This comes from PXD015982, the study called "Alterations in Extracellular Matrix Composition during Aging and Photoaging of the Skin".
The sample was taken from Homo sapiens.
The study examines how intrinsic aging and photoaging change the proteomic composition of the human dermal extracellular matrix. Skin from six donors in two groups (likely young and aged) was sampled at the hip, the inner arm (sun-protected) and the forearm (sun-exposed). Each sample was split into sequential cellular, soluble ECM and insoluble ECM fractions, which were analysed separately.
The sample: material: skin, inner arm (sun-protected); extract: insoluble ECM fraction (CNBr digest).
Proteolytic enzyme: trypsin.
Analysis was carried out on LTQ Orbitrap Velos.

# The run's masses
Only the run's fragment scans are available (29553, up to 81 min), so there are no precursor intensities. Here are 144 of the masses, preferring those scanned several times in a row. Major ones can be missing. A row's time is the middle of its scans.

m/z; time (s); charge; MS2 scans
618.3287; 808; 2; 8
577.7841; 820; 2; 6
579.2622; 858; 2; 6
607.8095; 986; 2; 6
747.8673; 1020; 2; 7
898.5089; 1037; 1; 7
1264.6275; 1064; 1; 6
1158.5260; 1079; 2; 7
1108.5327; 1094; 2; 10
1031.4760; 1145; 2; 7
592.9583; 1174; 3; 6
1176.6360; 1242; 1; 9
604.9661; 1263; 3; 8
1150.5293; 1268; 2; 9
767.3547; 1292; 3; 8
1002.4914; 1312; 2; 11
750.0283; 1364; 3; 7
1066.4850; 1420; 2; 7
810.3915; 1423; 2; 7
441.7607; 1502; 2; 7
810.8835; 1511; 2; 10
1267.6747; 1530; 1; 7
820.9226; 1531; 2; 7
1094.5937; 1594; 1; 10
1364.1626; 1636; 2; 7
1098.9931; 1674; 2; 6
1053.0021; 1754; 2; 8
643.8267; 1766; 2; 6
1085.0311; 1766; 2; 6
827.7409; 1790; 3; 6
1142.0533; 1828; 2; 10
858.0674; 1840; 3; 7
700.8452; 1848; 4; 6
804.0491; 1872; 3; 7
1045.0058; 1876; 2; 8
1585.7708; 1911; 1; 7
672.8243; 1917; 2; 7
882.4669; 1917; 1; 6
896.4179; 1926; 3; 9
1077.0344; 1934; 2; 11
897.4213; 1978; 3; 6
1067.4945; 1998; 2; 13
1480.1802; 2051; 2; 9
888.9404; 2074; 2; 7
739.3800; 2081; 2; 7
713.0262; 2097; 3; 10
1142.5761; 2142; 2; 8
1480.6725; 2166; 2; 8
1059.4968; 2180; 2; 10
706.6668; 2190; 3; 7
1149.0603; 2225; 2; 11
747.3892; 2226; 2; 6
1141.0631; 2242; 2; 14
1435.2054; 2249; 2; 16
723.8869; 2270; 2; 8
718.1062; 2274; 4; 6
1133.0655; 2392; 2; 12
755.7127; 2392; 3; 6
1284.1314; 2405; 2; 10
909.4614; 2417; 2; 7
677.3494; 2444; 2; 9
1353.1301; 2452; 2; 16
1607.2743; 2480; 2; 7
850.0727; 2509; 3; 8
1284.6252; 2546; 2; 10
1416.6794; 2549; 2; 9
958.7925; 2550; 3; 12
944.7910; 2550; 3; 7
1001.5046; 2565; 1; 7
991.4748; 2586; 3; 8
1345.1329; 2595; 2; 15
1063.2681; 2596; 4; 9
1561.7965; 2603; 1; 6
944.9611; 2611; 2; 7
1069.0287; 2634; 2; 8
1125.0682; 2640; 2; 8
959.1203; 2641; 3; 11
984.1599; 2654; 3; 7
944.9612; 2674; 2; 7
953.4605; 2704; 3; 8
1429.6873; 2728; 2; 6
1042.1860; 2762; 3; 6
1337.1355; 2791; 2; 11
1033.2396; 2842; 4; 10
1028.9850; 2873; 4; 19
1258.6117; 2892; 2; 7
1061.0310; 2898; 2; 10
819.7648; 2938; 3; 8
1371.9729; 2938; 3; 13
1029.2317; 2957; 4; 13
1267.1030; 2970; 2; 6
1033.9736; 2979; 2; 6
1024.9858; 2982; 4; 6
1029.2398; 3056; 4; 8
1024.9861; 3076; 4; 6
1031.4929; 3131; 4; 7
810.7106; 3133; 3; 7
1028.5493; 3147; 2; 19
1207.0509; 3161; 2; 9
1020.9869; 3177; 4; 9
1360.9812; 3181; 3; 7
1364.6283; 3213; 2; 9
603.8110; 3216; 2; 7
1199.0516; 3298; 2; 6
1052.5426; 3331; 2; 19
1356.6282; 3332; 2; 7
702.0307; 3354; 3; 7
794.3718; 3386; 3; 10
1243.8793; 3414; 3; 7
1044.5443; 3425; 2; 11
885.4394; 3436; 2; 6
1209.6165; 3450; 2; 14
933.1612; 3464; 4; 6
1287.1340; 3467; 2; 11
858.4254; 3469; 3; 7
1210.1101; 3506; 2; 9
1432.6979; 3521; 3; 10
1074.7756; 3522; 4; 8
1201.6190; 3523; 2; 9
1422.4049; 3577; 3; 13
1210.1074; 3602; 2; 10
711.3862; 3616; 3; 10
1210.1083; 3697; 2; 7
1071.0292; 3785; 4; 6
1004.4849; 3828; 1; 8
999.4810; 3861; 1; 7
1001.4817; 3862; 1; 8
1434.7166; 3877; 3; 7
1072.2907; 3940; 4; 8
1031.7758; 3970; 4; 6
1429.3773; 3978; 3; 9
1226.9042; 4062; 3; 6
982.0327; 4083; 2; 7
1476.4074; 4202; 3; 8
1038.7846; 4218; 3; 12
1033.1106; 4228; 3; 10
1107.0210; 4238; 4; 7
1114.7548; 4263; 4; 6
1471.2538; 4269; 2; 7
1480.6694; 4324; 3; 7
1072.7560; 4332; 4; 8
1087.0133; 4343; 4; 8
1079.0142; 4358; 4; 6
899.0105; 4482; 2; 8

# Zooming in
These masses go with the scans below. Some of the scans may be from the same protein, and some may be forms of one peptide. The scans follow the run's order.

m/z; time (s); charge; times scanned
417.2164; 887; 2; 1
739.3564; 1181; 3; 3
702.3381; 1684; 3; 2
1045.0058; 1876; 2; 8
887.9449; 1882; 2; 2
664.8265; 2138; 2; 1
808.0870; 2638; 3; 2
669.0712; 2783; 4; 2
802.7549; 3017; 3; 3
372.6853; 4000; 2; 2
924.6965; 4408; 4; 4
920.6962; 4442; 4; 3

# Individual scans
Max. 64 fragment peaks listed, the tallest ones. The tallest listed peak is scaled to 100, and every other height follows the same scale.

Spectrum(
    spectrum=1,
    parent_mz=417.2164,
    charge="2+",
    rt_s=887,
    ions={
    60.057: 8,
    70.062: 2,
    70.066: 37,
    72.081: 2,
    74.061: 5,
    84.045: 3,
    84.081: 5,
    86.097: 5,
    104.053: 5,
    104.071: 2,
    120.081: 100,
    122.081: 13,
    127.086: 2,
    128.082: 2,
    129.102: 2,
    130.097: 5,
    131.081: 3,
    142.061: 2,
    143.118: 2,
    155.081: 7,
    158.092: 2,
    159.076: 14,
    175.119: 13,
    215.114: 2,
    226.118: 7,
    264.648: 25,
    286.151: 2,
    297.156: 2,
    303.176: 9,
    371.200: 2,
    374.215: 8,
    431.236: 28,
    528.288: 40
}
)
Sequence: TGFPGAAGR
Reliability: secure, 99%
From: Collagen alpha-1(I) chain (COL1A1, P02452) (or a close relative)
Peak annotations: {"imm. P": 70.066, "a_1+": 74.061, "imm. F": 120.081, "int. PG-CO": 127.086, "a_2+": 131.081, "int. PG": 155.081, "y_1-NH3+": 158.092, "b_2+": 159.076, "y_1+": 175.119, "y_2-NH3+": 215.114, "int. PGA": 226.118, "y_6++": 264.648, "y_3-NH3+": 286.151, "int. PGAA": 297.156, "y_3+": 303.176, "y_4+": 374.215, "y_5+": 431.236, "y_6+": 528.288}

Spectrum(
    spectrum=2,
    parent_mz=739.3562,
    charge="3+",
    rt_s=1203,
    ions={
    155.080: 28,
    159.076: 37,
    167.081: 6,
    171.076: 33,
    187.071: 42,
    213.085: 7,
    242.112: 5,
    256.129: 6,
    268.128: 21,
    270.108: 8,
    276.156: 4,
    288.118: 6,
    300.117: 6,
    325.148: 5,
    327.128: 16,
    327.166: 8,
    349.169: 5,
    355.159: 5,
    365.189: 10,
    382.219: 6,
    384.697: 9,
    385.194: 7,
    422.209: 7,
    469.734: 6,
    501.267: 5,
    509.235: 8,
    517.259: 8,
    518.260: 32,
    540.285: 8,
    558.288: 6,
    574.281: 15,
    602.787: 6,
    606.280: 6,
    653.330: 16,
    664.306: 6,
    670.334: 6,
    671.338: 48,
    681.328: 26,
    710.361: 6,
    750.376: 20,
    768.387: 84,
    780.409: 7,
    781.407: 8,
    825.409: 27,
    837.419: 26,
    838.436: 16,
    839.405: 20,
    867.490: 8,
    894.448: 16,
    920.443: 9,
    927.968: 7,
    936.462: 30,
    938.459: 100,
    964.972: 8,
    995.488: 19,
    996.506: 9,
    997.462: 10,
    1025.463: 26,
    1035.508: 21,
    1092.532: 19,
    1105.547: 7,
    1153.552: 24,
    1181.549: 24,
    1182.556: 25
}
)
Sequence: GETGPAGRP[Oxidation]GEVGPP[Oxidation]GPP[Oxidation]GPAGEK
Reliability: favoured, 65%
Next best: GETGP[Oxidation]AGRPGEVGPP[Oxidation]GPP[Oxidation]GPAGEK (outside chance, 5%)
The peaks do not settle the modification site.
From: Collagen alpha-1(I) chain (COL1A1, P02452), if the peptide is right
Peak annotations, assuming the first: {"int. GP": 155.080, "a_2+": 159.076, "int. P[Oxidation]G": 171.076, "b_2+": 187.071, "int. TGP": 256.129, "int. GPP[Oxidation]": 268.128, "b_3-H2O+": 270.108, "y_2+": 276.156, "b_3+": 288.118, "int. P[Oxidation]GE": 300.117, "int. GPP[Oxidation]G": 325.148, "b_4-H2O+": 327.128, "y_7-H2O++": 327.166, "int. PAGE": 355.159, "int. PAGR": 382.219, "y_8++": 384.697, "y_10++": 469.734, "y_5+": 501.267, "y_11++": 518.260, "y_6-H2O+": 540.285, "y_6+": 558.288, "y_7-H2O+": 653.330, "y_7+": 671.338, "y_8-H2O+": 750.376, "y_8+": 768.387, "y_9+": 825.409, "b_9+": 839.405, "y_10-H2O+": 920.443, "y_20++": 936.462, "y_10+": 938.459, "y_21++": 964.972, "a_11+": 997.462, "b_11+": 1025.463, "y_11+": 1035.508, "y_12+": 1092.532, "a_13+": 1153.552, "b_13+": 1181.549, "b_13+ iso1": 1182.556}

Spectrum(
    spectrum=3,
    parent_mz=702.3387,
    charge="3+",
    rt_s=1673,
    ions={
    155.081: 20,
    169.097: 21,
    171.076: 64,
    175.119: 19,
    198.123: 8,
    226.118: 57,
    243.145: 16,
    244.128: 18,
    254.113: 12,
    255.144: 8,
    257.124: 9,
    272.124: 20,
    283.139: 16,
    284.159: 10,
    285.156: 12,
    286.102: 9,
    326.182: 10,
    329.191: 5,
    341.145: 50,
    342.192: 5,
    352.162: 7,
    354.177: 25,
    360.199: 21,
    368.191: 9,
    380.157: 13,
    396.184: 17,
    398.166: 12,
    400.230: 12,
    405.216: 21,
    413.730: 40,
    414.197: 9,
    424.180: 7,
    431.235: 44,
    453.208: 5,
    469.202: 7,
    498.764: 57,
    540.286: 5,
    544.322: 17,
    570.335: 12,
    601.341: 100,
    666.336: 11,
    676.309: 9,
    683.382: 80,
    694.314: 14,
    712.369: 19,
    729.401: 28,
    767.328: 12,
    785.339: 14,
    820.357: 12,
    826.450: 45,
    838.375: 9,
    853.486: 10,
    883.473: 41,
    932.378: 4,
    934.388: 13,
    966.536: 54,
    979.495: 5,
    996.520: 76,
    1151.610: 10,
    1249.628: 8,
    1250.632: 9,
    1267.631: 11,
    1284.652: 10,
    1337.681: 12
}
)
Sequence: GSPGADGPAGAP[Oxidation]GTP[Oxidation]GPQGIAGQR
Reliability: uncertain, 40%
From: Collagen alpha-1(I) chain (COL1A1, P02452), if the peptide is right
Peak annotations: {"int. PG": 155.081, "int. PA": 169.097, "int. P[Oxidation]G": 171.076, "y_1+": 175.119, "int. PQ-CO": 198.123, "int. PQ": 226.118, "int. P[Oxidation]GT-H2O": 254.113, "int. AGQ": 257.124, "int. P[Oxidation]GT": 272.124, "int. GPQ": 283.139, "int. PGAD": 341.145, "b_5-H2O+": 352.162, "y_3+": 360.199, "int. P[Oxidation]GPQ": 396.184, "int. PGADG": 398.166, "y_8-NH3++": 405.216, "y_8++": 413.730, "y_4+": 431.235, "int. P[Oxidation]GPQG": 453.208, "y_10++": 498.764, "y_11-H2O++": 540.286, "y_5+": 544.322, "y_6+": 601.341, "y_7-NH3+": 712.369, "y_7+": 729.401, "b_10+": 767.328, "b_11-H2O+": 820.357, "y_8+": 826.450, "b_11+": 838.375, "y_9+": 883.473, "y_10-NH3+": 979.495, "y_10+": 996.520, "y_13-H2O+": 1249.628, "y_13-H2O+ iso1": 1250.632, "y_13+": 1267.631}

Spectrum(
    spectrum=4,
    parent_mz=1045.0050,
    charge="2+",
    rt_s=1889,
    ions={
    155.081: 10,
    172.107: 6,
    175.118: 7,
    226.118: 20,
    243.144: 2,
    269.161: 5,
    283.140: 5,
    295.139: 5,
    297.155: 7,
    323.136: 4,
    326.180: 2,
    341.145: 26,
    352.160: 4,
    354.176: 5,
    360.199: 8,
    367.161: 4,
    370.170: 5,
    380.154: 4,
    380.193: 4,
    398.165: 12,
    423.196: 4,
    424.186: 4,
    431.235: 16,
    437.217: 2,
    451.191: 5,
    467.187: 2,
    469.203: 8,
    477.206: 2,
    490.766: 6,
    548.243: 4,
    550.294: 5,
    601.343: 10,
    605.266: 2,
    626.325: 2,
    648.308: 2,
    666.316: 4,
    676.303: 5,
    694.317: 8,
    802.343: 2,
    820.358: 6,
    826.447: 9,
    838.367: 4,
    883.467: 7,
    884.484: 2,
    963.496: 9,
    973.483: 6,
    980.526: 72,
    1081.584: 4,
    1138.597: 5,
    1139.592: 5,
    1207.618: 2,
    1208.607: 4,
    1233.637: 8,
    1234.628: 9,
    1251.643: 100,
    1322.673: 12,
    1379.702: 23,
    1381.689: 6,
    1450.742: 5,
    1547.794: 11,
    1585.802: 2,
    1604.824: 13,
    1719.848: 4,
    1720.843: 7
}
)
Sequence: GSPGADGPAGAP[Oxidation]GTPGPQGIAGQR
Reliability: probable, 90%
From: Collagen alpha-1(I) chain (COL1A1, P02452)
Peak annotations: {"int. PG": 155.081, "y_1+": 175.118, "int. PQ": 226.118, "int. GPQ": 283.140, "int. PAGA": 297.155, "int. PGAD": 341.145, "b_5-H2O+": 352.160, "y_3+": 360.199, "b_5+": 370.170, "int. PGPQ": 380.193, "int. PGADG": 398.165, "y_4+": 431.235, "int. PGPQG": 437.217, "b_6-H2O+": 467.187, "int. PGPQGI": 550.294, "y_6+": 601.343, "y_13++": 626.325, "b_11-H2O+": 820.358, "y_8+": 826.447, "b_11+": 838.367, "y_9+": 883.467, "y_10-NH3+": 963.496, "y_10+": 980.526, "y_11+": 1081.584, "y_12+": 1138.597, "y_12+ iso1": 1139.592, "y_13-H2O+": 1233.637, "y_13-NH3+": 1234.628, "y_13+": 1251.643, "y_14+": 1322.673, "y_15+": 1379.702, "y_16+": 1450.742, "y_17+": 1547.794, "y_18+": 1604.824, "y_19+": 1719.848, "y_19+ iso1": 1720.843}

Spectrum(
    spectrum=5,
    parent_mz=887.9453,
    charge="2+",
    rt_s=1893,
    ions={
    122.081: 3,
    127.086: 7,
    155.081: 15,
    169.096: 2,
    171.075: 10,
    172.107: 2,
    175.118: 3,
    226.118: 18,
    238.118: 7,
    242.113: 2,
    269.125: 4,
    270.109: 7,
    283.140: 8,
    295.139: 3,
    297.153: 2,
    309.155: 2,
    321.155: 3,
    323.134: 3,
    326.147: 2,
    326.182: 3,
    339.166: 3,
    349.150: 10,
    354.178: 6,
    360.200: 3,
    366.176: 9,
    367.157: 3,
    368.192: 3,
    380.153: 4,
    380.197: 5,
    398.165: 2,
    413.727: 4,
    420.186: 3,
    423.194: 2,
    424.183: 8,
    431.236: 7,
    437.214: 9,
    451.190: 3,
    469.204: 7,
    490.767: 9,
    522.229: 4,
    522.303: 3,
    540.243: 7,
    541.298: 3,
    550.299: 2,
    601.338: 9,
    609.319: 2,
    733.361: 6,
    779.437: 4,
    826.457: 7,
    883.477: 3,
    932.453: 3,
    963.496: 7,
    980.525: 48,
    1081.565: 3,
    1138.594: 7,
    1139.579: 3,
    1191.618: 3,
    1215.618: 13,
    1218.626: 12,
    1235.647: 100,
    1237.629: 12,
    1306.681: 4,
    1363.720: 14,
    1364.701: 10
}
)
Compared with scan 4, the neutral mass is about 314.12 Da lighter. The peaks in common include that scan's y_3+, y_4+, y_6+, y_8+, y_9+, y_10+, y_11+ and y_12+.
Sequence: ADGPAGAPGTPGPQGIAGQR
Reliability: secure, 99%
From: Collagen alpha-1(I) chain (COL1A1, P02452)
Peak annotations: {"int. GP-CO": 127.086, "int. GP": 155.081, "int. PA": 169.096, "y_1+": 175.118, "int. PQ": 226.118, "int. DGP": 270.109, "int. GPQ": 283.140, "int. PAGA": 297.153, "b_4-H2O+": 323.134, "y_3+": 360.200, "y_4+": 431.236, "int. PGPQG": 437.214, "b_6-H2O+": 451.190, "b_6+": 469.204, "y_10++": 490.767, "b_7-H2O+": 522.229, "b_7+": 540.243, "y_11++": 541.298, "int. PGPQGI": 550.299, "y_6+": 601.338, "y_13-H2O++": 609.319, "y_8+": 826.457, "y_9+": 883.477, "y_10-NH3+": 963.496, "y_10+": 980.525, "y_11+": 1081.565, "y_12+": 1138.594, "y_13-NH3+": 1218.626, "y_13+": 1235.647, "y_14+": 1306.681, "y_15+": 1363.720}

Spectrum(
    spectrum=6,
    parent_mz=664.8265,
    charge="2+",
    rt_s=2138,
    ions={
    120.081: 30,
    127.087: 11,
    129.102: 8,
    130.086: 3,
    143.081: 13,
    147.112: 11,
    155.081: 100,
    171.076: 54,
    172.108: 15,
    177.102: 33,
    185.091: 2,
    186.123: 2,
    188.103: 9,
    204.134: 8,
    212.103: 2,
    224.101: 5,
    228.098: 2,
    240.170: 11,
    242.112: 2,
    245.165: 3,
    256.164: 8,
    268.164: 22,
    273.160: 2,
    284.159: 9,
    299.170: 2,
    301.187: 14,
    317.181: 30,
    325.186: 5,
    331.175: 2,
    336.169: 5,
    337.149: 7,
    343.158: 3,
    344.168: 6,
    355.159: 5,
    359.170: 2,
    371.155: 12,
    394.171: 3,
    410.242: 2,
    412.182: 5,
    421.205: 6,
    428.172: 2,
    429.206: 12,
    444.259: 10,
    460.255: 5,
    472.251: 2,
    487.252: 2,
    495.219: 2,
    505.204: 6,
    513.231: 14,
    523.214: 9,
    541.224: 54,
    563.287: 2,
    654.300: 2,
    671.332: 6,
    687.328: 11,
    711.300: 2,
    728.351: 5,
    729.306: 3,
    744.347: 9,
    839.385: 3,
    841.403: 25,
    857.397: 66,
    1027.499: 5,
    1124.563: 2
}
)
Sequence: GFPGLP[Oxidation]GPSGEP[Oxidation]GK
Reliability: uncertain, 60%
Next best: GFPGLP[Oxidation]GP[Oxidation]SGEPGK (outside chance, 15%)
The peaks do not settle the modification site.
From: Collagen alpha-1(I) chain (COL1A1, P02452) (or a close relative), if the peptide is right
Peak annotations, assuming the first: {"imm. F": 120.081, "y_1-H2O+": 129.102, "y_1-NH3+": 130.086, "y_1+": 147.112, "a_2+": 177.102, "y_2-H2O+": 186.123, "y_2+": 204.134, "int. GPS-H2O": 224.101, "int. GPS": 242.112, "int. PGL": 268.164, "int. GLP[Oxidation]": 284.159, "y_3-H2O+": 299.170, "y_3+": 317.181, "a_4+": 331.175, "y_7++": 344.168, "int. P[Oxidation]GPS": 355.159, "b_4+": 359.170, "int. PSGE": 371.155, "int. P[Oxidation]GPSG": 412.182, "y_9++": 429.206, "a_5+": 444.259, "b_5+": 472.251, "int. P[Oxidation]GPSGE": 541.224, "y_7+": 687.328, "y_8+": 744.347, "y_9-H2O+": 839.385, "y_9+": 857.397, "y_11+": 1027.499, "y_12+": 1124.563}

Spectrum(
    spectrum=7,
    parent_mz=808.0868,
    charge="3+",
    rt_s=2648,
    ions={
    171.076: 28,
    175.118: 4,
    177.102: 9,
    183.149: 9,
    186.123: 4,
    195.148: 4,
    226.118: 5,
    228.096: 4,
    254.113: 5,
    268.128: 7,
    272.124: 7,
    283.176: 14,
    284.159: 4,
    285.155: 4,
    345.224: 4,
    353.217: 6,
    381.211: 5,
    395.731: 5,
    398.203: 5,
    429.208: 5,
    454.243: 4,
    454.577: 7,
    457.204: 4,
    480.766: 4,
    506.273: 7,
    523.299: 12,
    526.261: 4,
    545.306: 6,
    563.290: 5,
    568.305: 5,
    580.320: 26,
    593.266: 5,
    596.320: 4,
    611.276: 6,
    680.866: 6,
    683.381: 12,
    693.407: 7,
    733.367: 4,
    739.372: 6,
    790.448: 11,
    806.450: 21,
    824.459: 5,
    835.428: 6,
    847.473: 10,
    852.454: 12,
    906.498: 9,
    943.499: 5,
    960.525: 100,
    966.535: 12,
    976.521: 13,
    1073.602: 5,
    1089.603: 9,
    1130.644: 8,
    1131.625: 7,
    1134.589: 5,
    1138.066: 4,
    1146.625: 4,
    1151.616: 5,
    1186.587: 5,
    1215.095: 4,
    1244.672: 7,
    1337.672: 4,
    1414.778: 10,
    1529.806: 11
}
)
Sequence: GPP[Oxidation]GSAGAPGKDGLNGLP[Oxidation]GPIGPPGPR
Reliability: uncertain, 55%
Next best: GP[Oxidation]PGSAGAPGKDGLNGLP[Oxidation]GPIGPPGPR (outside chance, 10%)
The peaks do not settle the modification site.
From: Collagen alpha-1(I) chain (COL1A1, P02452), if the peptide is right
Peak annotations, assuming the first: {"int. P[Oxidation]G": 171.076, "y_1+": 175.118, "int. GK": 186.123, "int. GAP": 226.118, "b_3+": 268.128, "int. PGK": 283.176, "int. GLP[Oxidation]": 284.159, "int. GLN": 285.155, "int. LP[Oxidation]GP": 381.211, "y_8++": 395.731, "int. PGKD": 398.203, "int. P[Oxidation]GSAGA": 457.204, "y_10++": 480.766, "y_5-NH3+": 506.273, "y_5+": 523.299, "y_6-NH3+": 563.290, "int. PGKDGL": 568.305, "y_6+": 580.320, "b_8-H2O+": 593.266, "b_8+": 611.276, "y_7+": 693.407, "y_8+": 790.448, "y_9+": 847.473, "y_19++": 906.498, "y_10-NH3+": 943.499, "y_10+": 960.525, "y_11+": 1073.602, "y_25++": 1134.589, "y_13+": 1244.672, "y_15+": 1414.778, "y_16+": 1529.806}

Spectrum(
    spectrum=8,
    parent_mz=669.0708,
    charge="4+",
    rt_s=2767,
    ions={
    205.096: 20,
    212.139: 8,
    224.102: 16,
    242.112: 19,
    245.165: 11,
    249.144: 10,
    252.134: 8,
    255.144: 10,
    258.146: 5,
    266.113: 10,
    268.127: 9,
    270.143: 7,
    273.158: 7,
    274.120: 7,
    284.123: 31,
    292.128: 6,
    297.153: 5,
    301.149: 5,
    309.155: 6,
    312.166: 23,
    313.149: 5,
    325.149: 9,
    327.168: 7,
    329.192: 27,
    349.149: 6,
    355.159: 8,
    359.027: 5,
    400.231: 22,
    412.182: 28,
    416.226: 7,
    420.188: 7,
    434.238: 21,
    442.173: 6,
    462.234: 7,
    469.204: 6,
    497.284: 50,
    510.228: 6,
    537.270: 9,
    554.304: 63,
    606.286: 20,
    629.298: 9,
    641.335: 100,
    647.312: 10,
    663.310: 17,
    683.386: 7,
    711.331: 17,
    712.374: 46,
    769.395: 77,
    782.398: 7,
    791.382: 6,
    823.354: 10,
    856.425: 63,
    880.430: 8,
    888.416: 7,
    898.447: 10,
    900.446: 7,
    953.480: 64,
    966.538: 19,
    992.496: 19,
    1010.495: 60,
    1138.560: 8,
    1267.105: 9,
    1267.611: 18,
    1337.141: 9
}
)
Sequence: GFSGLQGPPGPP[Oxidation]GSPGEQGPSGASGPAGPR
Reliability: uncertain, 55%
Next best: GFSGLQGPPGPPGSP[Oxidation]GEQGPSGASGPAGPR (outside chance, 10%)
The peaks do not settle the modification site.
From: Collagen alpha-1(I) chain (COL1A1, P02452), if the peptide is right
Peak annotations, assuming the first: {"b_2+": 205.096, "int. GSP-H2O": 224.102, "int. GSP": 242.112, "y_5++": 249.144, "int. GPP": 252.134, "y_2-NH3+": 255.144, "int. SGL": 258.146, "int. PGE-H2O": 266.113, "int. GPP[Oxidation]": 268.127, "b_3-H2O+": 274.120, "int. PGE": 284.123, "b_3+": 292.128, "int. GPPG": 309.155, "y_3-NH3+": 312.166, "int. PSGA": 313.149, "int. GPP[Oxidation]G": 325.149, "y_3+": 329.192, "b_4+": 349.149, "int. PP[Oxidation]GS": 355.159, "y_4+": 400.231, "int. PGEQ": 412.182, "a_5+": 434.238, "b_5+": 462.234, "int. PGEQG": 469.204, "y_5+": 497.284, "y_6-NH3+": 537.270, "y_6+": 554.304, "b_7-H2O+": 629.298, "y_7+": 641.335, "b_7+": 647.312, "y_16++": 711.331, "y_8+": 712.374, "y_9+": 769.395, "y_10+": 856.425, "b_10-H2O+": 880.430, "y_20++": 888.416, "b_10+": 898.447, "y_11+": 953.480, "y_12-H2O+": 992.496, "y_12+": 1010.495, "y_13+": 1138.560, "y_14+": 1267.611, "p++": 1337.141}

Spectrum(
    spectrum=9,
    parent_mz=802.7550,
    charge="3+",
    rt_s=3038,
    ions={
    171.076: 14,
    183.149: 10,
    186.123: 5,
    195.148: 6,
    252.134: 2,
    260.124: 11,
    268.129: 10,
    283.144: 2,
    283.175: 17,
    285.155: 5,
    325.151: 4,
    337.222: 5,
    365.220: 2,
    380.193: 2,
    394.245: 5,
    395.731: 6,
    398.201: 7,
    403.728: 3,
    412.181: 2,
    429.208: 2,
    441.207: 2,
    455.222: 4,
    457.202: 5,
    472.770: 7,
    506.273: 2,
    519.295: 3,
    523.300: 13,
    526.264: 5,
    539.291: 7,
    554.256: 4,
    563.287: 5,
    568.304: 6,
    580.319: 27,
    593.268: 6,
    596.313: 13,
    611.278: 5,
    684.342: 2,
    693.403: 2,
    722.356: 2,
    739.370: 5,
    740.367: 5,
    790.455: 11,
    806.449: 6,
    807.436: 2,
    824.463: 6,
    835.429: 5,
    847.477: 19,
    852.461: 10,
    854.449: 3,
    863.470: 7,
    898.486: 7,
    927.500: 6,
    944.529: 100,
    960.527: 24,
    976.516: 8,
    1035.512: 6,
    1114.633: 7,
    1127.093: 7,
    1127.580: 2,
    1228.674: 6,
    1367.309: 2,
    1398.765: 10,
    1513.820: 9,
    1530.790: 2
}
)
Sequence: GP[Oxidation]PGSAGAPGKDGLNGLPGPIGPPGPR
Reliability: uncertain, 40%
Next best: GPP[Oxidation]GSAGAPGKDGLNGLPGPIGPPGPR (outside chance, 20%)
The peaks do not settle the modification site.
From: Collagen alpha-1(I) chain (COL1A1, P02452), if the peptide is right
Peak annotations, assuming the first: {"b_2+": 171.076, "int. GK": 186.123, "int. PGP": 252.134, "b_3+": 268.129, "int. PGK": 283.175, "int. GLN": 285.155, "b_4+": 325.151, "int. LPGP": 365.220, "y_8++": 395.731, "int. PGKD": 398.201, "b_5+": 412.181, "int. PGSAGA": 441.207, "int. PGKDG": 455.222, "y_10++": 472.770, "y_5-NH3+": 506.273, "int. PGPIGP": 519.295, "y_5+": 523.300, "y_6-NH3+": 563.287, "int. PGKDGL": 568.304, "y_6+": 580.319, "b_8-H2O+": 593.268, "b_8+": 611.278, "y_7+": 693.403, "y_8+": 790.455, "y_9+": 847.477, "y_19++": 898.486, "y_10-NH3+": 927.500, "y_10+": 944.529, "y_12+": 1114.633, "y_13+": 1228.674, "y_16+": 1513.820}

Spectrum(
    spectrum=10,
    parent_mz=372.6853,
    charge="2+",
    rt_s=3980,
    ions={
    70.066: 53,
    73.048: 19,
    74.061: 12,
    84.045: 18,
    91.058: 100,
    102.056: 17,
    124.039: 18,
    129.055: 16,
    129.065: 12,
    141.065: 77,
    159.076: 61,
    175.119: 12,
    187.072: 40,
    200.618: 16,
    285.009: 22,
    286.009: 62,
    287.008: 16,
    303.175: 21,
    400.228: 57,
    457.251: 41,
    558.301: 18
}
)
Sequence: GETGPAGR
Reliability: secure, 99%
From: Collagen alpha-1(I) chain (COL1A1, P02452)
Peak annotations: {"imm. P": 70.066, "imm. T": 74.061, "imm. E-H2O": 84.045, "imm. E": 102.056, "int. AG": 129.065, "a_2+": 159.076, "y_1+": 175.119, "b_2+": 187.072, "y_4++": 200.618, "y_3+": 303.175, "y_4+": 400.228, "y_5+": 457.251, "y_6+": 558.301}

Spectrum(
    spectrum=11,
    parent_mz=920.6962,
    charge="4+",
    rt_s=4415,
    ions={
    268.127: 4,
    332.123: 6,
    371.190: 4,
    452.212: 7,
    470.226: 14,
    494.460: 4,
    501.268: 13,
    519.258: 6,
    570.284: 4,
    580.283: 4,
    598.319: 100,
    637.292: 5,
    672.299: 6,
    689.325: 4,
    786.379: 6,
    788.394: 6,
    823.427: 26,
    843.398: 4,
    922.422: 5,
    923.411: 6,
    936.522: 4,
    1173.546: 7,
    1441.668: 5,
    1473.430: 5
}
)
Sequence: TGDAGPVGPP[Oxidation]GPPGPP[Oxidation]GPPGPPSAGFDFSFLPQPPQEK
Reliability: outside chance, 15%
Next best: TGDAGPVGPP[Oxidation]GPPGPPGPP[Oxidation]GPPSAGFDFSFLPQPPQEK (outside chance, 15%)
The peaks do not settle the modification site.
From: Collagen alpha-1(I) chain (COL1A1, P02452), if the peptide is right
Peak annotations, assuming the first: {"int. GPP[Oxidation]": 268.127, "int. PPQE": 452.212, "y_4+": 501.268, "int. PP[Oxidation]GPPG": 519.258, "b_7-H2O+": 580.283, "y_5+": 598.319, "b_8-H2O+": 637.292, "y_7+": 823.427, "b_11+": 922.422, "y_8+": 936.522, "b_14+": 1173.546}

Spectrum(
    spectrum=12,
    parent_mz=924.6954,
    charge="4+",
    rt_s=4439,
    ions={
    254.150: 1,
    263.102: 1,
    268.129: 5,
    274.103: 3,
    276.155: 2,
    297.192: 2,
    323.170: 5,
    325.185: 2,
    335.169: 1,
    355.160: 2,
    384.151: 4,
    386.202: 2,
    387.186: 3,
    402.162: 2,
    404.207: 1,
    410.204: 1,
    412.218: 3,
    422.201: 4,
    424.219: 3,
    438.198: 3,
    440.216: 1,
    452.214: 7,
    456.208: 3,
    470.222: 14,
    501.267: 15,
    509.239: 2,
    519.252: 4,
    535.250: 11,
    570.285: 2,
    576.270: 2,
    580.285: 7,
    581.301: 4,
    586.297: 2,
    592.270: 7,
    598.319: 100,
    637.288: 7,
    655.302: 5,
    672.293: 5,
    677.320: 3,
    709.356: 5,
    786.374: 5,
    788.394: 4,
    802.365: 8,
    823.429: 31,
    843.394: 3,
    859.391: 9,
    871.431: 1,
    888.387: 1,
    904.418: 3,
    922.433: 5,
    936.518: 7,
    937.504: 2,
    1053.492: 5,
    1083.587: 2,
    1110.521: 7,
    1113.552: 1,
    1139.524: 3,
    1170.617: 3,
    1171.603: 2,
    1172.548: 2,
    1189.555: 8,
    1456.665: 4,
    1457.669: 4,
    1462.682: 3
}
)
Sequence: TGDAGPVGPP[Oxidation]GP[Oxidation]PGP[Oxidation]PGPPGPPSAGFDFSFLPQPPQEK
Reliability: outside chance, 10%
Next best: TGDAGPVGP[Oxidation]PGPP[Oxidation]GP[Oxidation]PGPPGPPSAGFDFSFLPQPPQEK (outside chance, 10%); TGDAGPVGP[Oxidation]PGP[Oxidation]PGPP[Oxidation]GPPGPPSAGFDFSFLPQPPQEK (outside chance, 10%)
The peaks do not settle the modification site.
From: Collagen alpha-1(I) chain (COL1A1, P02452), if the peptide is right
Peak annotations, assuming the first: {"int. GPV": 254.150, "int. FD": 263.102, "int. GPP[Oxidation]": 268.129, "b_3+": 274.103, "y_2+": 276.155, "int. PQP": 323.170, "int. AGPV": 325.185, "int. PQE": 355.160, "b_5-H2O+": 384.151, "y_3-H2O+": 386.202, "y_3-NH3+": 387.186, "b_5+": 402.162, "int. PPSAG": 410.204, "y_7++": 412.218, "int. PGP[Oxidation]PG": 422.201, "int. P[Oxidation]GP[Oxidation]PG": 438.198, "int. PPQE": 452.214, "y_4+": 501.267, "int. PGP[Oxidation]PGP": 519.252, "int. PP[Oxidation]GP[Oxidation]PG": 535.250, "y_5-NH3+": 581.301, "y_5+": 598.319, "b_8-H2O+": 637.288, "b_8+": 655.302, "y_6-NH3+": 709.356, "y_7+": 823.429, "b_11-H2O+": 904.418, "b_11+": 922.433, "y_8+": 936.518, "y_9+": 1083.587, "y_10+": 1170.617, "b_14+": 1189.555, "b_17+": 1456.665, "b_17+ iso1": 1457.669}

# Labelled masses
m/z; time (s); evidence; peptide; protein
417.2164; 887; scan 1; TGFPGAAGR; COL1A1 (or a close relative)
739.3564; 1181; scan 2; GETGPAGRP[Oxidation]GEVGPP[Oxidation]GPP[Oxidation]GPAGEK (uncertain); COL1A1, if the peptide is right
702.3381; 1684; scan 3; GSPGADGPAGAP[Oxidation]GTP[Oxidation]GPQGIAGQR (only a guess); COL1A1, if the peptide is right
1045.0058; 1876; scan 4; GSPGADGPAGAP[Oxidation]GTPGPQGIAGQR; COL1A1
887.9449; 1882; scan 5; ADGPAGAPGTPGPQGIAGQR; COL1A1
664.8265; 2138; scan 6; GFPGLP[Oxidation]GPSGEP[Oxidation]GK (uncertain); COL1A1 (or a close relative), if the peptide is right
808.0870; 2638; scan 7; GPP[Oxidation]GSAGAPGKDGLNGLP[Oxidation]GPIGPPGPR (uncertain); COL1A1, if the peptide is right
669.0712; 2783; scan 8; GFSGLQGPPGPP[Oxidation]GSPGEQGPSGASGPAGPR (uncertain); COL1A1, if the peptide is right
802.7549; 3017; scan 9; GP[Oxidation]PGSAGAPGKDGLNGLPGPIGPPGPR (only a guess); COL1A1, if the peptide is right
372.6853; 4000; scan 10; GETGPAGR; COL1A1
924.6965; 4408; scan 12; TGDAGPVGPP[Oxidation]GP[Oxidation]PGP[Oxidation]PGPPGPPSAGFDFSFLPQPPQEK (only a guess); COL1A1, if the peptide is right
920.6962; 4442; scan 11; TGDAGPVGPP[Oxidation]GPPGPP[Oxidation]GPPGPPSAGFDFSFLPQPPQEK (only a guess); COL1A1, if the peptide is right

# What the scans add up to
- Scans 1, 4, 5 and 10: 4 peptides of Collagen alpha-1(I) chain (COL1A1, P02452). These scans cover residues 874-882, 911-918 and 935-958 of its 1464 residues. 1 of the peptides could also come from a close relative. Scans 2, 3, 6, 7, 8, 9, 11 and 12 may belong here too.